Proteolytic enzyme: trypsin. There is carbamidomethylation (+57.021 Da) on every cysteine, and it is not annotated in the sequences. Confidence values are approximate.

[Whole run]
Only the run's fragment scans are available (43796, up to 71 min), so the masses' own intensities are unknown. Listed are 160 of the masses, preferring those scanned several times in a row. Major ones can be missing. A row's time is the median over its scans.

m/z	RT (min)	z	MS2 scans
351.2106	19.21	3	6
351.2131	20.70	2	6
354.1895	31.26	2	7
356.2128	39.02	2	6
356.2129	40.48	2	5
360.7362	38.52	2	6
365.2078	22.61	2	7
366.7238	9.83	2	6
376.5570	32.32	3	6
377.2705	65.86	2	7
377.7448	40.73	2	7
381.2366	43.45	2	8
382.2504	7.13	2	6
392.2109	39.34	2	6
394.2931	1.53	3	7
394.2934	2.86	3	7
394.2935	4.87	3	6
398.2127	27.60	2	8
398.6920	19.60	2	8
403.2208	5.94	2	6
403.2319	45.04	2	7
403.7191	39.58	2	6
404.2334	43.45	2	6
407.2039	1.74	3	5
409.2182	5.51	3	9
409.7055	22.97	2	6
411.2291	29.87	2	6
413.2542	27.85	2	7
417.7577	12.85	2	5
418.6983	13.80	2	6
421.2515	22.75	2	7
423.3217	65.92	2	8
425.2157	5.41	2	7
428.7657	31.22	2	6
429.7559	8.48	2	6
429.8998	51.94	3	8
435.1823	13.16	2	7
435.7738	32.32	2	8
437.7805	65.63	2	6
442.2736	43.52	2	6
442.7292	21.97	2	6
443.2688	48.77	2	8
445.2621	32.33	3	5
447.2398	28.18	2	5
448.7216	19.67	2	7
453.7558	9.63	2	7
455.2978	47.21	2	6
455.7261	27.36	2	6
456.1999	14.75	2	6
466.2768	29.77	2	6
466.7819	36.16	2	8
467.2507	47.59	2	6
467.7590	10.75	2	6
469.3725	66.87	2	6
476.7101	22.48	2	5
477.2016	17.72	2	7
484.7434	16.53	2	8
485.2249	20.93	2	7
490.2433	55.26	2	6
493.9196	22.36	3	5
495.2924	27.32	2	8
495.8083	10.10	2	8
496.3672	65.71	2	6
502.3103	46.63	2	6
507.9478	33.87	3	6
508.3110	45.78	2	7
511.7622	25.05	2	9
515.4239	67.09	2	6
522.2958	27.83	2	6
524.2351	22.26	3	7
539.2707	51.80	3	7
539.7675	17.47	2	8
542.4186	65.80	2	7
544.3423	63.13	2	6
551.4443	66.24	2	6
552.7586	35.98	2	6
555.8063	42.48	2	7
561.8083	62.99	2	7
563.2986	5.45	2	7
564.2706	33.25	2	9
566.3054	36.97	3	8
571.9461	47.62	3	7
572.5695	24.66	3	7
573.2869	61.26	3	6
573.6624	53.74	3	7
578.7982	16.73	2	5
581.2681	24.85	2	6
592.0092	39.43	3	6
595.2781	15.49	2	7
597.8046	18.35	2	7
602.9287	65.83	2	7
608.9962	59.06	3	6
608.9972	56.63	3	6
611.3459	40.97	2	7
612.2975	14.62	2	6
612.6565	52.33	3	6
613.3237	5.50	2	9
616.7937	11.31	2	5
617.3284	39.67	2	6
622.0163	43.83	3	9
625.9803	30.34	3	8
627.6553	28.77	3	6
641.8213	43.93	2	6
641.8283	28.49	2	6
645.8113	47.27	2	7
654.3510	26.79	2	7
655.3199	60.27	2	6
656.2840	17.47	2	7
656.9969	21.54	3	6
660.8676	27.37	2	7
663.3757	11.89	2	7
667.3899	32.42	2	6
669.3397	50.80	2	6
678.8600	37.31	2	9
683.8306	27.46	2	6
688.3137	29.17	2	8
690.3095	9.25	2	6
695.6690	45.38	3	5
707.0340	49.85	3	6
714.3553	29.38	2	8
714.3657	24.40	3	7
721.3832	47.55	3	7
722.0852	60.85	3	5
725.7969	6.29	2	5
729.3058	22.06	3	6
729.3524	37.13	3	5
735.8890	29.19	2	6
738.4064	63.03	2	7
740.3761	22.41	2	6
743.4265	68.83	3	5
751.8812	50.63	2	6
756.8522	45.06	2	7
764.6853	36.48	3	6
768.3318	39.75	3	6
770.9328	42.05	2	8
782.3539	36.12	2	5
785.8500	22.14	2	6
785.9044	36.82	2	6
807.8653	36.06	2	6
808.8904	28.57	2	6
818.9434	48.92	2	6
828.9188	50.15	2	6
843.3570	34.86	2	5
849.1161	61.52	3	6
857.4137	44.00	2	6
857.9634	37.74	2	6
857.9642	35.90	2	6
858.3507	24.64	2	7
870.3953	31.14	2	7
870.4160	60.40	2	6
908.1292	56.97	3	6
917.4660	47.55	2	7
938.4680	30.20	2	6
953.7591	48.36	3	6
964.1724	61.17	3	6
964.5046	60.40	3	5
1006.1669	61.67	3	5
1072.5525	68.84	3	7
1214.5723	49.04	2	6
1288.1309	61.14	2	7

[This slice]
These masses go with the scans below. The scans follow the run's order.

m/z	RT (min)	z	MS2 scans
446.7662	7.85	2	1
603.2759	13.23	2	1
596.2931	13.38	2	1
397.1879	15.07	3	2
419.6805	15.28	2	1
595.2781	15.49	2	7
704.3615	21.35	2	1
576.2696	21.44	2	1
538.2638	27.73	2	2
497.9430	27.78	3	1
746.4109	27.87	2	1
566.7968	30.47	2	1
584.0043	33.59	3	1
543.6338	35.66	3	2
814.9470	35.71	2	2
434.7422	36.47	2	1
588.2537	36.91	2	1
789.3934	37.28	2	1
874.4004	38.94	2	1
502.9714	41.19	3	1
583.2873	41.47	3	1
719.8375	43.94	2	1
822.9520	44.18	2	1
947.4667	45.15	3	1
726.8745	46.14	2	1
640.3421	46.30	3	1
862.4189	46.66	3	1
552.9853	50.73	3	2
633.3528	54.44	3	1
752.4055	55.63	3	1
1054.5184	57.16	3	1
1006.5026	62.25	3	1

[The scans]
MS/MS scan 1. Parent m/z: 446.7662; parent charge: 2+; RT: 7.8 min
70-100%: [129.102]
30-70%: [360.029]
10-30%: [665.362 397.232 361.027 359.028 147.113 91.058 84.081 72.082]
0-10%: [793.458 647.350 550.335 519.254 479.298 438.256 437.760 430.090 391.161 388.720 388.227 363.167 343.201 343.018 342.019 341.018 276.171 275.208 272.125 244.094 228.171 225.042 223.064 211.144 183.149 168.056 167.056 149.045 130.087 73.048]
Interpreted peaks:
147.113 y(1)+
275.208 y(2)+
479.298 y(4)+
550.335 y(5)+
665.362 y(6)+
793.458 y(7)+
397.232 y(7)++
228.171 b(2)+
343.201 b(3)+
129.102 y(1)-H2O+
130.087 y(1)-NH3+
647.350 y(6)-H2O+
388.227 y(7)-H2O++
388.720 y(7)-NH3++
211.144 b(2)-NH3+
437.760 parent-H2O++
438.256 parent-NH3++
244.094 int(DAG)
391.161 int(DAGF)
72.082 immonium V
84.081 immonium K-NH3
First choice: VKDAGFKK
Certainty: firm, 99%

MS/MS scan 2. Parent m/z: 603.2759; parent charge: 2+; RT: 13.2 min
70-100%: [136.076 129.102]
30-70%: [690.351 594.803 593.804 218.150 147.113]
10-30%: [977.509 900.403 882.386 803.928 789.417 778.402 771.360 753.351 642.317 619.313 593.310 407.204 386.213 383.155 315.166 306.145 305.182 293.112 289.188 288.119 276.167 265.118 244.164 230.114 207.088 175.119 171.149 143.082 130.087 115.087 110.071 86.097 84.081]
Interpreted peaks:
147.113 y(1)+
218.150 y(2)+
289.188 y(3)+
642.317 y(6)+
771.360 y(7)+
900.403 y(8)+
143.082 b(2)+
306.145 b(3)+
129.102 y(1)-H2O+
130.087 y(1)-NH3+
753.351 y(7)-H2O+
882.386 y(8)-H2O+
115.087 a(2)+
265.118 int(YE-CO)
293.112 int(YE)
84.081 immonium K-NH3
110.071 immonium H
136.076 immonium Y
First choice: AAYEEAEH[Oxidation]AAK
Certainty: fair, 70%

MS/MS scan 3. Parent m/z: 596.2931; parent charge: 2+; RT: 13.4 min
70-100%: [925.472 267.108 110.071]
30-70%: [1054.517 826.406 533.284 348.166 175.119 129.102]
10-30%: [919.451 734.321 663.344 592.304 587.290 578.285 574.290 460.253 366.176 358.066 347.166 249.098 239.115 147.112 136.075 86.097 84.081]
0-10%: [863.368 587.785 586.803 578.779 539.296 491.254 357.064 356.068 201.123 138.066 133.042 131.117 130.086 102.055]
Interpreted peaks:
175.119 y(1)+
491.254 y(5)+
592.304 y(6)+
663.344 y(7)+
826.406 y(8)+
925.472 y(9)+
1054.517 y(10)+
267.108 b(2)+
366.176 b(3)+
574.290 y(6)-H2O+
249.098 b(2)-H2O+
348.166 b(3)-H2O+
239.115 a(2)+
587.290 parent-H2O++
102.055 immonium E
110.071 immonium H
136.075 immonium Y
First choice: HEVYATGTTGR
Certainty: firm, 99%

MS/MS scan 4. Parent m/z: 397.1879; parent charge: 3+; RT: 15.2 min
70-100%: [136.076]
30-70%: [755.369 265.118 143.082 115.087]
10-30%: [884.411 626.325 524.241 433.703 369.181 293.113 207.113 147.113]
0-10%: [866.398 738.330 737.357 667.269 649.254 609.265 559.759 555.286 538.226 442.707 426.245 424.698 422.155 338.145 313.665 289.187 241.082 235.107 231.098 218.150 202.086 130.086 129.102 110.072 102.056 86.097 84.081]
Interpreted peaks:
147.113 y(1)+
218.150 y(2)+
289.187 y(3)+
426.245 y(4)+
555.286 y(5)+
626.325 y(6)+
313.665 y(6)++
755.369 y(7)+
884.411 y(8)+
442.707 y(8)++
524.241 y(9)++
559.759 y(10)++
143.082 b(2)+
129.102 y(1)-H2O+
130.086 y(1)-NH3+
737.357 y(7)-H2O+
369.181 y(7)-H2O++
866.398 y(8)-H2O+
433.703 y(8)-H2O++
115.087 a(2)+
207.113 int(AY-CO)
235.107 int(AY)
265.118 int(YE-CO)
293.113 int(YE)
338.145 int(AEH)
422.155 int(YEE)
84.081 immonium K-NH3
102.056 immonium E
110.072 immonium H
136.076 immonium Y
First choice: AAYEEAEHAAK
Certainty: firm, 99%

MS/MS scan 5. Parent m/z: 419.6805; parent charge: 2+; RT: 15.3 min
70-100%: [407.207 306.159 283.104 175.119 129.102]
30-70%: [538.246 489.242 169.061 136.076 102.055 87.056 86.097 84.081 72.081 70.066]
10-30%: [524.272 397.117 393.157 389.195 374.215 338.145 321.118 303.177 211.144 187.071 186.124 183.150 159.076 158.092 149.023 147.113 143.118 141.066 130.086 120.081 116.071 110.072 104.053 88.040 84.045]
Interpreted peaks:
175.119 y(1)+
306.159 y(2)+
407.207 y(3)+
538.246 y(4)+
187.071 b(2)+
158.092 y(1)-NH3+
389.195 y(3)-H2O+
169.061 b(2)-H2O+
283.104 b(3)-H2O+
102.055 a(1)+
159.076 a(2)+
84.045 immonium E-H2O
87.056 immonium N
104.053 immonium M
First choice: EGNMTMR
Certainty: firm, 99%

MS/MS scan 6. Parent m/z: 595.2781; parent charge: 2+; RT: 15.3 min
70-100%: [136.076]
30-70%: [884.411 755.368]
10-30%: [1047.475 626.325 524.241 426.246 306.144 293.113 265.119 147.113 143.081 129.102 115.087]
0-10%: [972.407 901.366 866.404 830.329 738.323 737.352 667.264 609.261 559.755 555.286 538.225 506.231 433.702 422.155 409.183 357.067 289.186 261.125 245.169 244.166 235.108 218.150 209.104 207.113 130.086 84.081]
The same neutral mass as scan 4, at another charge and at about the same time. Shared peaks include scan 4's y(3)+, y(4)+, y(5)+, y(6)+, y(7)+, y(8)+, y(9)++ and y(10)++.
Interpreted peaks:
147.113 y(1)+
218.150 y(2)+
289.186 y(3)+
426.246 y(4)+
555.286 y(5)+
626.325 y(6)+
755.368 y(7)+
884.411 y(8)+
1047.475 y(9)+
524.241 y(9)++
559.755 y(10)++
143.081 b(2)+
306.144 b(3)+
901.366 b(8)+
972.407 b(9)+
129.102 y(1)-H2O+
130.086 y(1)-NH3+
737.352 y(7)-H2O+
866.404 y(8)-H2O+
433.702 y(8)-H2O++
115.087 a(2)+
207.113 int(AY-CO)
209.104 int(HA)
235.108 int(AY)
265.119 int(YE-CO)
293.113 int(YE)
409.183 int(AEHA)
422.155 int(YEE)
84.081 immonium K-NH3
136.076 immonium Y
First choice: AAYEEAEHAAK
Certainty: firm, 99%

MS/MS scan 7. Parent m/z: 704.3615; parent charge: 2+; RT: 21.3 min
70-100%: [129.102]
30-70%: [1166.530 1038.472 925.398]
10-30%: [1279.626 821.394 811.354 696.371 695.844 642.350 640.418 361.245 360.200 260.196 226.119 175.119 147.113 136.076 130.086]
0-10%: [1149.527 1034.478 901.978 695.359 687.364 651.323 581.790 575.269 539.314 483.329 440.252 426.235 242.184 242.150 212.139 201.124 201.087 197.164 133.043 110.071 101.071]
Interpreted peaks:
175.119 y(1)+
360.200 y(3)+
651.323 y(5)+
811.354 y(6)+
925.398 y(7)+
1038.472 y(8)+
1166.530 y(9)+
1279.626 y(10)+
242.184 b(2)+
483.329 b(4)+
695.359 parent-H2O++
695.844 parent-NH3++
242.150 int(IQ)
101.071 immonium Q
133.043 immonium C(cam)
136.076 immonium Y
First choice: KIQINCYQGQR
Certainty: firm, 99%

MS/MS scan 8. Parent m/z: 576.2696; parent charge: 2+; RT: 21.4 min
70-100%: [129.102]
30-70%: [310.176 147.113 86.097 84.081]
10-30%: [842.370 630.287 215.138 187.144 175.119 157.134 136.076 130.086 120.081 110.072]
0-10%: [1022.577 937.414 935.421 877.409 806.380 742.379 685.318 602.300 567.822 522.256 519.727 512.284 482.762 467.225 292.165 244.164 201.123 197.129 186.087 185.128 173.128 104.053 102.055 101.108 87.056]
Interpreted peaks:
147.113 y(1)+
310.176 y(2)+
522.256 y(4)+
685.318 y(5)+
937.414 y(7)+
519.727 y(8)++
215.138 b(2)+
467.225 b(4)+
630.287 b(5)+
842.370 b(7)+
129.102 y(1)-H2O+
130.086 y(1)-NH3+
292.165 y(2)-H2O+
197.129 b(2)-H2O+
187.144 a(2)+
84.081 immonium K-NH3
86.097 immonium L/I
101.108 immonium K
110.072 immonium H
136.076 immonium Y
First choice: ITDHYPDYK
Certainty: firm, 99%

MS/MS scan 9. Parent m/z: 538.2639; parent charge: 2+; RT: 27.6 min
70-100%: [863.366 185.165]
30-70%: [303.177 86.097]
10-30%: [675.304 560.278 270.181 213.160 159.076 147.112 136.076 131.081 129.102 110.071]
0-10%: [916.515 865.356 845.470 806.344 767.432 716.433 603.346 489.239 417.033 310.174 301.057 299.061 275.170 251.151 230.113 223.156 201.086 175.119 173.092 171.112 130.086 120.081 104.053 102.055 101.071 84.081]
Interpreted peaks:
175.119 y(1)+
303.177 y(2)+
489.239 y(4)+
560.278 y(5)+
675.304 y(6)+
806.344 y(7)+
863.366 y(8)+
213.160 b(2)+
270.181 b(3)+
185.165 a(2)+
171.112 int(IG)
86.097 immonium L/I
101.071 immonium Q
104.053 immonium M
First choice: VIGMDAADQR
Certainty: firm, 99%
Probable co-eluting peptide: SAAELSQIGAK, charge 2, m/z 537.79; its peaks: y(1)+ 147.112, b(2)+ 159.076, b(3)+ 230.113, y(3)+ 275.170, y(6)+ 603.346, y(7)+ 716.433, y(8)+ 845.470

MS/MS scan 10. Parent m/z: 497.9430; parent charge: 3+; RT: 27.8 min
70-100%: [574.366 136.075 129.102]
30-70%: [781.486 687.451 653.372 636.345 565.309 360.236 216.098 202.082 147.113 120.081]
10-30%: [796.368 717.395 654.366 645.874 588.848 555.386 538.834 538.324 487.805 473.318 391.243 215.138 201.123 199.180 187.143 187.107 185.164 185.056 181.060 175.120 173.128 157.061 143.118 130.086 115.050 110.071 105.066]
Interpreted peaks:
147.113 y(1)+
360.236 y(3)+
473.318 y(4)+
574.366 y(5)+
687.451 y(6)+
487.805 y(9)++
538.324 y(10)++
588.848 y(11)++
645.874 y(12)++
202.082 b(2)+
129.102 y(1)-H2O+
130.086 y(1)-NH3+
185.056 b(2)-NH3+
First choice: SNNTTSSIITIGRK
Certainty: firm, 99%

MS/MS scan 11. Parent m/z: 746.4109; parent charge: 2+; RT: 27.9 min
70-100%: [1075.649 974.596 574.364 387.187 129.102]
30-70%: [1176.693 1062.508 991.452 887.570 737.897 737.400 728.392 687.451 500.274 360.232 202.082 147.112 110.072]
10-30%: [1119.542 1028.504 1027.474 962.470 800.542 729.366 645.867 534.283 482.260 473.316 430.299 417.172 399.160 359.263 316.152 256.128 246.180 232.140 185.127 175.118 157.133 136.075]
Same neutral mass as scan 10, at another charge and at about the same time. Shared peaks include scan 10's b(2)+, y(1)+, y(3)+, y(4)+, y(5)+, y(6)+ and y(12)++.
Interpreted peaks:
147.112 y(1)+
360.232 y(3)+
473.316 y(4)+
574.364 y(5)+
687.451 y(6)+
800.542 y(7)+
887.570 y(8)+
974.596 y(9)+
1075.649 y(10)+
1176.693 y(11)+
645.867 y(12)++
202.082 b(2)+
417.172 b(4)+
129.102 y(1)-H2O+
399.160 b(4)-H2O+
737.400 parent-H2O++
737.897 parent-NH3++
First choice: SNNTTSSIITIGRK
Certainty: firm, 99%

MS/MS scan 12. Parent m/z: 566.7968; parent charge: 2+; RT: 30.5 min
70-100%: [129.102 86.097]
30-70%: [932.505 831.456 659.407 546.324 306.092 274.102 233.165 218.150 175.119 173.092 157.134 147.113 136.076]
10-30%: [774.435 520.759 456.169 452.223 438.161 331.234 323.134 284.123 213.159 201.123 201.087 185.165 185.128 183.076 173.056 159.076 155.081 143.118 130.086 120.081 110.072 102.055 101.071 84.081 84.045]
Interpreted peaks:
147.113 y(1)+
218.150 y(2)+
331.234 y(3)+
546.324 y(5)+
659.407 y(6)+
774.435 y(7)+
831.456 y(8)+
932.505 y(9)+
201.087 b(2)+
129.102 y(1)-H2O+
130.086 y(1)-NH3+
201.123 y(2)-NH3+
183.076 b(2)-H2O+
284.123 b(3)-H2O+
456.169 b(5)-H2O+
102.055 a(1)+
173.092 a(2)+
157.134 int(IA-CO)
159.076 int(TG)
173.056 int(GD)
185.128 int(IA)
274.102 int(TGD)
84.045 immonium E-H2O
84.081 immonium K-NH3
86.097 immonium L/I
101.071 immonium Q
First choice: EATGDLSQIAK
Certainty: firm, 99%

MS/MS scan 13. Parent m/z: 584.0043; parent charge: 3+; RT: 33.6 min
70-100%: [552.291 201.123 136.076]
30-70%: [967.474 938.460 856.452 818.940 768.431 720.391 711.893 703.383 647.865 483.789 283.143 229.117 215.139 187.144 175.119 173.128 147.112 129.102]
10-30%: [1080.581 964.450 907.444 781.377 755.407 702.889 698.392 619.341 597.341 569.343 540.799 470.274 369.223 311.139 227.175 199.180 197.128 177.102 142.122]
Interpreted peaks:
175.119 y(1)+
1080.581 y(9)+
540.799 y(9)++
597.341 y(10)++
647.865 y(11)++
711.893 y(12)++
768.431 y(13)++
215.139 b(2)+
702.889 y(12)-H2O++
703.383 y(12)-NH3++
197.128 b(2)-H2O+
187.144 a(2)+
First choice: LTIQTIGHDKINQLR
Certainty: good, 90%

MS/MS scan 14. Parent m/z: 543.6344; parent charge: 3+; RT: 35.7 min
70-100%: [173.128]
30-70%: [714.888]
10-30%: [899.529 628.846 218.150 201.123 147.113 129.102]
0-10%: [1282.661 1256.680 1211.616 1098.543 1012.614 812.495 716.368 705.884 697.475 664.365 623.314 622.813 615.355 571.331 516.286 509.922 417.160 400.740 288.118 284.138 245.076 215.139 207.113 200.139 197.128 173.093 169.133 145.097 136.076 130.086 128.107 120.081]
Interpreted peaks:
147.113 y(1)+
218.150 y(2)+
697.475 y(6)+
812.495 y(7)+
899.529 y(8)+
1012.614 y(9)+
571.331 y(10)++
1256.680 y(11)+
628.846 y(11)++
664.365 y(12)++
714.888 y(13)++
201.123 b(2)+
129.102 y(1)-H2O+
130.086 y(1)-NH3+
200.139 y(2)-H2O+
705.884 y(13)-H2O++
173.128 a(2)+
145.097 int(TA-CO)
173.093 int(TA)
245.076 int(DE)
288.118 int(TAD)
417.160 int(TADE)
First choice: TVTADELSDRPLIAK
Certainty: firm, 99%

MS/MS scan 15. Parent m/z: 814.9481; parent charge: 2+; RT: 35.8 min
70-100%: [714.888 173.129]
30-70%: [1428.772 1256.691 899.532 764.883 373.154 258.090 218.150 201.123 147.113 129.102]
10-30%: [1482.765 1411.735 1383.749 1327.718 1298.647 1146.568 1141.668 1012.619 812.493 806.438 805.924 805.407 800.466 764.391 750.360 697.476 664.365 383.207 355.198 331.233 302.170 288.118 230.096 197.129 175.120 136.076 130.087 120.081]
Same neutral mass as scan 14, in a different charge state and at about the same time. Shared peaks include that scan's y(2)+, y(6)+, y(7)+, y(8)+, y(9)+, y(11)+, y(12)++ and y(13)++.
Interpreted peaks:
147.113 y(1)+
218.150 y(2)+
331.233 y(3)+
697.476 y(6)+
812.493 y(7)+
899.532 y(8)+
1012.619 y(9)+
1141.668 y(10)+
1256.691 y(11)+
1327.718 y(12)+
664.365 y(12)++
1428.772 y(13)+
714.888 y(13)++
201.123 b(2)+
302.170 b(3)+
1298.647 b(12)+
1411.735 b(13)+
1482.765 b(14)+
129.102 y(1)-H2O+
130.087 y(1)-NH3+
355.198 b(4)-H2O+
173.129 a(2)+
1383.749 a(13)+
806.438 parent-NH3++
288.118 int(TAD)
First choice: TVTADELSDRPLIAK
Certainty: firm, 99%

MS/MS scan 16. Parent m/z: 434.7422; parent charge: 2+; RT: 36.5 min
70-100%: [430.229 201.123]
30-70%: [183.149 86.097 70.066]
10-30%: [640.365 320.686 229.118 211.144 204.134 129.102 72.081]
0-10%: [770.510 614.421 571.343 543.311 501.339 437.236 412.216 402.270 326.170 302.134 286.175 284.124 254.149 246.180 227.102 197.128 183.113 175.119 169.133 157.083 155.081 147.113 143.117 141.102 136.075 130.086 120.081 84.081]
Interpreted peaks:
147.113 y(1)+
204.134 y(2)+
430.229 y(4)+
543.311 y(5)+
640.365 y(6)+
320.686 y(6)++
229.118 b(2)+
326.170 b(3)+
129.102 y(1)-H2O+
130.086 y(1)-NH3+
412.216 y(4)-H2O+
201.123 a(2)+
183.149 int(LP-CO)
211.144 int(LP)
227.102 int(PE)
284.124 int(PEG)
437.236 int(PIPE)
70.066 immonium P
84.081 immonium K-NH3
86.097 immonium L/I
First choice: DLPIPEGK
Certainty: good, 95%

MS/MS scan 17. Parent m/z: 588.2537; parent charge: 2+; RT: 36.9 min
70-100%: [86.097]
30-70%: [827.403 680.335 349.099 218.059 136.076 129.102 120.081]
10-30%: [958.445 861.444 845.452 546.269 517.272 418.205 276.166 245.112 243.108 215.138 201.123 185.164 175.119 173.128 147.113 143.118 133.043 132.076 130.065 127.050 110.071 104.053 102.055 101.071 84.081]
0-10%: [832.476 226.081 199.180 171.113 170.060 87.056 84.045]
Interpreted peaks:
175.119 y(1)+
418.205 y(3)+
517.272 y(4)+
827.403 y(6)+
958.445 y(7)+
218.059 b(2)+
349.099 b(3)+
133.043 a(1)+
84.045 immonium E-H2O
87.056 immonium N
102.055 immonium E
104.053 immonium M
120.081 immonium F
136.076 immonium Y
First choice: CGMYFVNER
Certainty: good, 95%
Alternatives: CGMFYVNER, speculative, 5%

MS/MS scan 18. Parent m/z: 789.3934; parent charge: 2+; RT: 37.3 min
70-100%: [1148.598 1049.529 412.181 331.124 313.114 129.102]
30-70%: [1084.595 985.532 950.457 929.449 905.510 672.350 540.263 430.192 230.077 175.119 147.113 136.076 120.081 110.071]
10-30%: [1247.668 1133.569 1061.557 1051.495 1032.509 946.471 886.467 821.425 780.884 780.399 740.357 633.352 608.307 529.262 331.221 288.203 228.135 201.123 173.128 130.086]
Interpreted peaks:
147.113 y(1)+
608.307 y(5)+
821.425 y(7)+
950.457 y(8)+
1049.529 y(9)+
1148.598 y(10)+
1247.668 y(11)+
230.077 b(2)+
331.124 b(3)+
430.192 b(4)+
529.262 b(5)+
129.102 y(1)-H2O+
130.086 y(1)-NH3+
886.467 y(8)-CH4SO+
985.532 y(9)-CH4SO+
1032.509 y(9)-NH3+
1084.595 y(10)-CH4SO+
313.114 b(3)-H2O+
412.181 b(4)-H2O+
780.884 parent-NH3++
173.128 int(TV-CO)
201.123 int(TV)
First choice: DNTVVVENVNM[Oxidation]VTK
Certainty: firm, 99%

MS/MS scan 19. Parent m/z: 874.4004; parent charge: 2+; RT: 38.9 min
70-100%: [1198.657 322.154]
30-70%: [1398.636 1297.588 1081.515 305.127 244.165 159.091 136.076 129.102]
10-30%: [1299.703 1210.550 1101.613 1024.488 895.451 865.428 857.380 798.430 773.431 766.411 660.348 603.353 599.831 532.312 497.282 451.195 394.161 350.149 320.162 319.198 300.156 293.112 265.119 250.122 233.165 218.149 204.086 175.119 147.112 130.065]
Interpreted peaks:
147.112 y(1)+
218.149 y(2)+
319.198 y(3)+
532.312 y(5)+
603.353 y(6)+
766.411 y(7)+
895.451 y(8)+
1024.488 y(9)+
1081.515 y(10)+
1210.550 y(11)+
1297.588 y(12)+
1398.636 y(13)+
350.149 b(2)+
451.195 b(3)+
129.102 y(1)-H2O+
322.154 a(2)+
265.119 int(YT)
293.112 int(EY)
136.076 immonium Y
159.091 immonium W
First choice: WYTSEGEEYANVTAK
Certainty: good, 90%

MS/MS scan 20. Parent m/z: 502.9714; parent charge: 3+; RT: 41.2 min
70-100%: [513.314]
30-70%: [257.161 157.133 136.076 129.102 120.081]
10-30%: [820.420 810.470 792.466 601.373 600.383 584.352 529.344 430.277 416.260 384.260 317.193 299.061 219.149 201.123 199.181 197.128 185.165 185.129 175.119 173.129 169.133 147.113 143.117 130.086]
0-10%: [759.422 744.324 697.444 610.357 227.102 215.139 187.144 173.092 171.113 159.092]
Interpreted peaks:
175.119 y(1)+
317.193 y(3)+
416.260 y(4)+
513.314 y(5)+
257.161 y(5)++
584.352 y(6)+
384.260 b(4)+
610.357 b(6)+
810.470 b(8)+
792.466 b(8)-H2O+
First choice: GKVVPELSLAPVAAR
Certainty: firm, 99%

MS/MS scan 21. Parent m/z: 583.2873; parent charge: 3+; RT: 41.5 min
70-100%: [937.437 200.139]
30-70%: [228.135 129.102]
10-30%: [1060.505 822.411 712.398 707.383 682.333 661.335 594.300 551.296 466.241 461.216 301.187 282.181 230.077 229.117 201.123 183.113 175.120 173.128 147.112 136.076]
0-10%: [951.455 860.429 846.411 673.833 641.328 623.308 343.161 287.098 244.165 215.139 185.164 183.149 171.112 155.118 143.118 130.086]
Interpreted peaks:
147.112 y(1)+
301.187 y(3)+
461.216 y(4)+
661.335 y(6)+
860.429 y(8)+
129.102 y(1)-H2O+
130.086 y(1)-NH3+
First choice: TSEVEIVEAQTVCPGK isolated at M+1
Certainty: good, 85%

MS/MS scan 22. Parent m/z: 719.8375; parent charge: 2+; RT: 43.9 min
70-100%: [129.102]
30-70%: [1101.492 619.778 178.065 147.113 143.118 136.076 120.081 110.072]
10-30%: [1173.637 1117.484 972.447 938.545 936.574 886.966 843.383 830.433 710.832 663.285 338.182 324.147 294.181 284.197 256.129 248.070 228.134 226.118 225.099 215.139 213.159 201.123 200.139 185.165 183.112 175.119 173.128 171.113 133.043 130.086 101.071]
Interpreted peaks:
147.113 y(1)+
294.181 y(2)+
972.447 y(7)+
1101.492 y(8)+
619.778 y(9)++
201.123 b(2)+
338.182 b(3)+
129.102 y(1)-H2O+
130.086 y(1)-NH3+
183.112 b(2)-H2O+
173.128 a(2)+
710.832 parent-H2O++
225.099 int(SH)
110.072 immonium H
120.081 immonium F
133.043 immonium C(cam)
First choice: LSHEELECFFK
Certainty: firm, 99%

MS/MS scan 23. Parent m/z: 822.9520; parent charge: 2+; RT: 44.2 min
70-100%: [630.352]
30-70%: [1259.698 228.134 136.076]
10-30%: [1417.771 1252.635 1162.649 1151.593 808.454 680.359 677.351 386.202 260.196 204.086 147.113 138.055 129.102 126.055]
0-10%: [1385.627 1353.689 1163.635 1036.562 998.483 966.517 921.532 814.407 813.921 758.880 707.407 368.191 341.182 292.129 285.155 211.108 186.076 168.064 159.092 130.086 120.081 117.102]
Interpreted peaks:
147.113 y(1)+
966.517 y(9)+
1162.649 y(11)+
1259.698 y(12)+
630.352 y(12)++
1417.771 y(14)+
228.134 b(2)+
285.155 b(3)+
386.202 b(4)+
129.102 y(1)-H2O+
130.086 y(1)-NH3+
211.108 b(2)-NH3+
368.191 b(4)-H2O+
120.081 immonium F
First choice: VQGTPPVQSVVFSATK
Certainty: good, 90%

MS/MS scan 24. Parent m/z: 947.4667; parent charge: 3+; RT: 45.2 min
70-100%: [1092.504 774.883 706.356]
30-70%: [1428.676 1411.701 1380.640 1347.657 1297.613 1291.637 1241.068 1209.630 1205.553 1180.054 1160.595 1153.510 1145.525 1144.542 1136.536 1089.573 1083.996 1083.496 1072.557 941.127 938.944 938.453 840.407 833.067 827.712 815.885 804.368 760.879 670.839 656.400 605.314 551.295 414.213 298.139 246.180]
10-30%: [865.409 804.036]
Interpreted peaks:
246.180 y(2)+
656.400 y(6)+
1160.595 y(11)+
1291.637 y(12)+
1428.676 y(13)+
815.885 y(15)++
1072.557 b(10)+
1209.630 b(11)+
605.314 b(11)++
670.839 b(12)++
1411.701 b(13)+
706.356 b(13)++
774.883 b(14)++
840.407 b(15)++
1092.504 b(20)++
1205.553 b(22)++
1241.068 b(23)++
1297.613 b(24)++
1083.496 b(20)-H2O++
1083.996 b(20)-NH3++
941.127 parent-H2O+++
298.139 int(PEA)
First choice: AIDREVSTSLHMAHMGCSSLPEALVK isolated at M+1
Certainty: good, 90%

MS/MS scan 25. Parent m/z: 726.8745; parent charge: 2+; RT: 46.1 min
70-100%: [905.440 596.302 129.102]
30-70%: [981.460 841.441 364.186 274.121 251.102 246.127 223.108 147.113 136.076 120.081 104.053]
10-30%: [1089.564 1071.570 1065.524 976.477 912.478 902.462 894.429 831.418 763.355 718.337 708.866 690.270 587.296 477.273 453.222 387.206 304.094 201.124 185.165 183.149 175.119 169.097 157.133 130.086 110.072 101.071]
Interpreted peaks:
147.113 y(1)+
905.440 y(9)+
453.222 y(9)++
976.477 y(10)+
1089.564 y(11)+
251.102 b(2)+
364.186 b(3)+
477.273 b(4)+
129.102 y(1)-H2O+
130.086 y(1)-NH3+
841.441 y(9)-CH4SO+
912.478 y(10)-CH4SO+
223.108 a(2)+
104.053 immonium M
136.076 immonium Y
First choice: SYILAPAGLTDGM[Oxidation]K
Certainty: good, 90%
Probable co-eluting peptide: CLLYAINGGVDEK, charge 2, m/z 726.36; its peaks: b(2)+ 274.121, b(3)+ 387.206, y(7)+ 718.337, y(8)+ 831.418, y(9)+ 902.462, y(10)+ 1065.524

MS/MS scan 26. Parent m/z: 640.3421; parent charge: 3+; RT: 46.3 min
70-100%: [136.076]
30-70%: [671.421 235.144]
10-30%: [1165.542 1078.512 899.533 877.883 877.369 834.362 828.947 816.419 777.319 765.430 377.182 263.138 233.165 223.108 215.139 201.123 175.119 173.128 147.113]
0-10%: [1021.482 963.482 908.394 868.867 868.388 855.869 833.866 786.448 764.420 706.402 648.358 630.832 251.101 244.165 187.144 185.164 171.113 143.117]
Interpreted peaks:
175.119 y(1)+
671.421 y(6)+
786.448 y(7)+
899.533 y(8)+
706.402 y(13)++
828.947 y(15)++
263.138 b(2)+
377.182 b(3)+
648.358 y(12)-NH3++
235.144 a(2)+
143.117 int(GI-CO)
171.113 int(GI)
173.128 int(VT-CO)
201.123 int(VT)
136.076 immonium Y
First choice: YVNMVENGILDPAKVTR
Certainty: good, 90%

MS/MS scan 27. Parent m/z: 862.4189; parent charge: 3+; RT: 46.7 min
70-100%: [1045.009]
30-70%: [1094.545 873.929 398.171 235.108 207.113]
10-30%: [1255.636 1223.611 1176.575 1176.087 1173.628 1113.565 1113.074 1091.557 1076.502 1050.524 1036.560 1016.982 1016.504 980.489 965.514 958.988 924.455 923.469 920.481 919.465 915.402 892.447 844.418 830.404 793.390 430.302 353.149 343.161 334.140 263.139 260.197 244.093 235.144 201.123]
Interpreted peaks:
260.197 y(2)+
430.302 y(4)+
965.514 y(8)+
1036.560 y(9)+
1173.628 y(10)+
830.404 y(14)++
873.929 y(15)++
923.469 y(16)++
958.988 y(17)++
1016.504 y(18)++
1045.009 y(19)++
1094.545 y(20)++
1176.087 y(21)++
235.108 b(2)+
398.171 b(3)+
207.113 a(2)+
235.144 int(YV-CO)
244.093 int(GDA)
263.139 int(YV)
343.161 int(VGDA)
First choice: SFYVGDAVSEEDIHAKYEDGILK
Certainty: firm, 99%

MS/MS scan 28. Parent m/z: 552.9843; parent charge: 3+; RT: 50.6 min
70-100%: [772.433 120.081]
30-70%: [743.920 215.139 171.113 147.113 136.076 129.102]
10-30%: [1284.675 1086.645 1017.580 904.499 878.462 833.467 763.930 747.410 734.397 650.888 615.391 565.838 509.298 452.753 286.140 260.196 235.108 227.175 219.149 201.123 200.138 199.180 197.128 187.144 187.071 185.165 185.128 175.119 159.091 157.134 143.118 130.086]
Interpreted peaks:
147.113 y(1)+
260.196 y(2)+
187.144 y(3)++
1086.645 y(9)+
650.888 y(11)++
743.920 y(13)++
772.433 y(14)++
171.113 b(2)+
1284.675 b(12)+
129.102 y(1)-H2O+
130.086 y(1)-NH3+
747.410 b(14)-NH3++
143.118 a(2)+
200.138 a(3)+
187.071 int(GE)
197.128 int(TL-H2O)
199.180 int(LL-CO)
215.139 int(TL)
227.175 int(LL)
First choice: LGGETLDEKVELLIK
Certainty: firm, 99%

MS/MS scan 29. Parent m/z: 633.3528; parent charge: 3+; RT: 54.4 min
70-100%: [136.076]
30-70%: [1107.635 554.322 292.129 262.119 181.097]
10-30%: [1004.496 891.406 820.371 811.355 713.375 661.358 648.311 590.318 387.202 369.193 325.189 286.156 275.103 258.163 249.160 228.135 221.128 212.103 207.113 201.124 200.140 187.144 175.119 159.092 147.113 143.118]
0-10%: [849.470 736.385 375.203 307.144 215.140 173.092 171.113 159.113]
Interpreted peaks:
147.113 y(1)+
307.144 y(2)+
713.375 y(6)+
1107.635 y(10)+
554.322 y(10)++
292.129 b(2)+
275.103 b(2)-NH3+
369.193 int(WVT-H2O)
387.202 int(WVT)
136.076 immonium Y
159.092 immonium W
First choice: YQWVTLPLALHGVICK
Certainty: good, 90%

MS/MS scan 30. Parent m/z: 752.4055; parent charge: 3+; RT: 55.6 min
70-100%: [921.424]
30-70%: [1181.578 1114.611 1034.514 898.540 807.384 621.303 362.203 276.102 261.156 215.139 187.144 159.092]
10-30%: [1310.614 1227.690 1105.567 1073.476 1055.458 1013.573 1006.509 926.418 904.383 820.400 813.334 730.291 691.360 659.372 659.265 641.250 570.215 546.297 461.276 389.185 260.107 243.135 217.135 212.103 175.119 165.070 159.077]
Interpreted peaks:
691.360 y(7)+
820.400 y(8)+
1006.509 y(10)+
1105.567 y(11)+
659.372 y(13)++
159.077 a(2)+
First choice: ADVANLPEKIVVSVEGLTDGTK
Certainty: tentative, 60%

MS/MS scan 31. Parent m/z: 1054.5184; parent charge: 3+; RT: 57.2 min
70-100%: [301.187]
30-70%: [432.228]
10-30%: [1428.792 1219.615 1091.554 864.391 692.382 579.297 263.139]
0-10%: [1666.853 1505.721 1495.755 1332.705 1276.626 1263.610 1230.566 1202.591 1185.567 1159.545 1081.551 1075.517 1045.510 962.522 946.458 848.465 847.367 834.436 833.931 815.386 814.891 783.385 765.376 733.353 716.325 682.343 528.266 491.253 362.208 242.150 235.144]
Interpreted peaks: no assignments
First choice: unidentified

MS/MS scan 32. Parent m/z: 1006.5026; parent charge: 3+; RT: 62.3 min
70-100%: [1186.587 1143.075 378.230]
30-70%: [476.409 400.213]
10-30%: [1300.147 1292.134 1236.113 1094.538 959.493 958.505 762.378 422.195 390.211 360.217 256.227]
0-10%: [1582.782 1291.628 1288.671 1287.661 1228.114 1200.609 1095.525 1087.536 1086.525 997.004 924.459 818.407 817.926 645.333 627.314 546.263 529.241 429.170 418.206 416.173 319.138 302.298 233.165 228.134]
Interpreted peaks: no assignments
First choice: no reliable match

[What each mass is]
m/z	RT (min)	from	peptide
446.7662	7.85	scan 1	VKDAGFKK
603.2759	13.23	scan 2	AAYEEAEH[Oxidation]AAK (uncertain)
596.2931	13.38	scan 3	HEVYATGTTGR
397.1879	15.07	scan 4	AAYEEAEHAAK
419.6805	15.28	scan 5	EGNMTMR
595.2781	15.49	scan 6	AAYEEAEHAAK
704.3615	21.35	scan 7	KIQINCYQGQR
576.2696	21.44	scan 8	ITDHYPDYK
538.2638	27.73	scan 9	VIGMDAADQR
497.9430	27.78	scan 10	SNNTTSSIITIGRK
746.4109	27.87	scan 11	SNNTTSSIITIGRK
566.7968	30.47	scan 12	EATGDLSQIAK
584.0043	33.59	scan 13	LTIQTIGHDKINQLR
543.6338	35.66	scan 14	TVTADELSDRPLIAK
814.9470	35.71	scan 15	TVTADELSDRPLIAK
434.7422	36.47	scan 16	DLPIPEGK
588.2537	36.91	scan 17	CGMYFVNER
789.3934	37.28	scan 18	DNTVVVENVNM[Oxidation]VTK
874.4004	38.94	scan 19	WYTSEGEEYANVTAK
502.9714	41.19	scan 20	GKVVPELSLAPVAAR
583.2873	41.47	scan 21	TSEVEIVEAQTVCPGK isolated at M+1
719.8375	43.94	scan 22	LSHEELECFFK
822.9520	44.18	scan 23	VQGTPPVQSVVFSATK
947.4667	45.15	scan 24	AIDREVSTSLHMAHMGCSSLPEALVK isolated at M+1
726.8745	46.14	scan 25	SYILAPAGLTDGM[Oxidation]K
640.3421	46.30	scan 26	YVNMVENGILDPAKVTR
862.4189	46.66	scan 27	SFYVGDAVSEEDIHAKYEDGILK
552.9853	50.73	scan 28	LGGETLDEKVELLIK
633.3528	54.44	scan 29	YQWVTLPLALHGVICK
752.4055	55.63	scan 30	ADVANLPEKIVVSVEGLTDGTK (uncertain)
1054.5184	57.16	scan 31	unlabelled
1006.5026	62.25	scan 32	unlabelled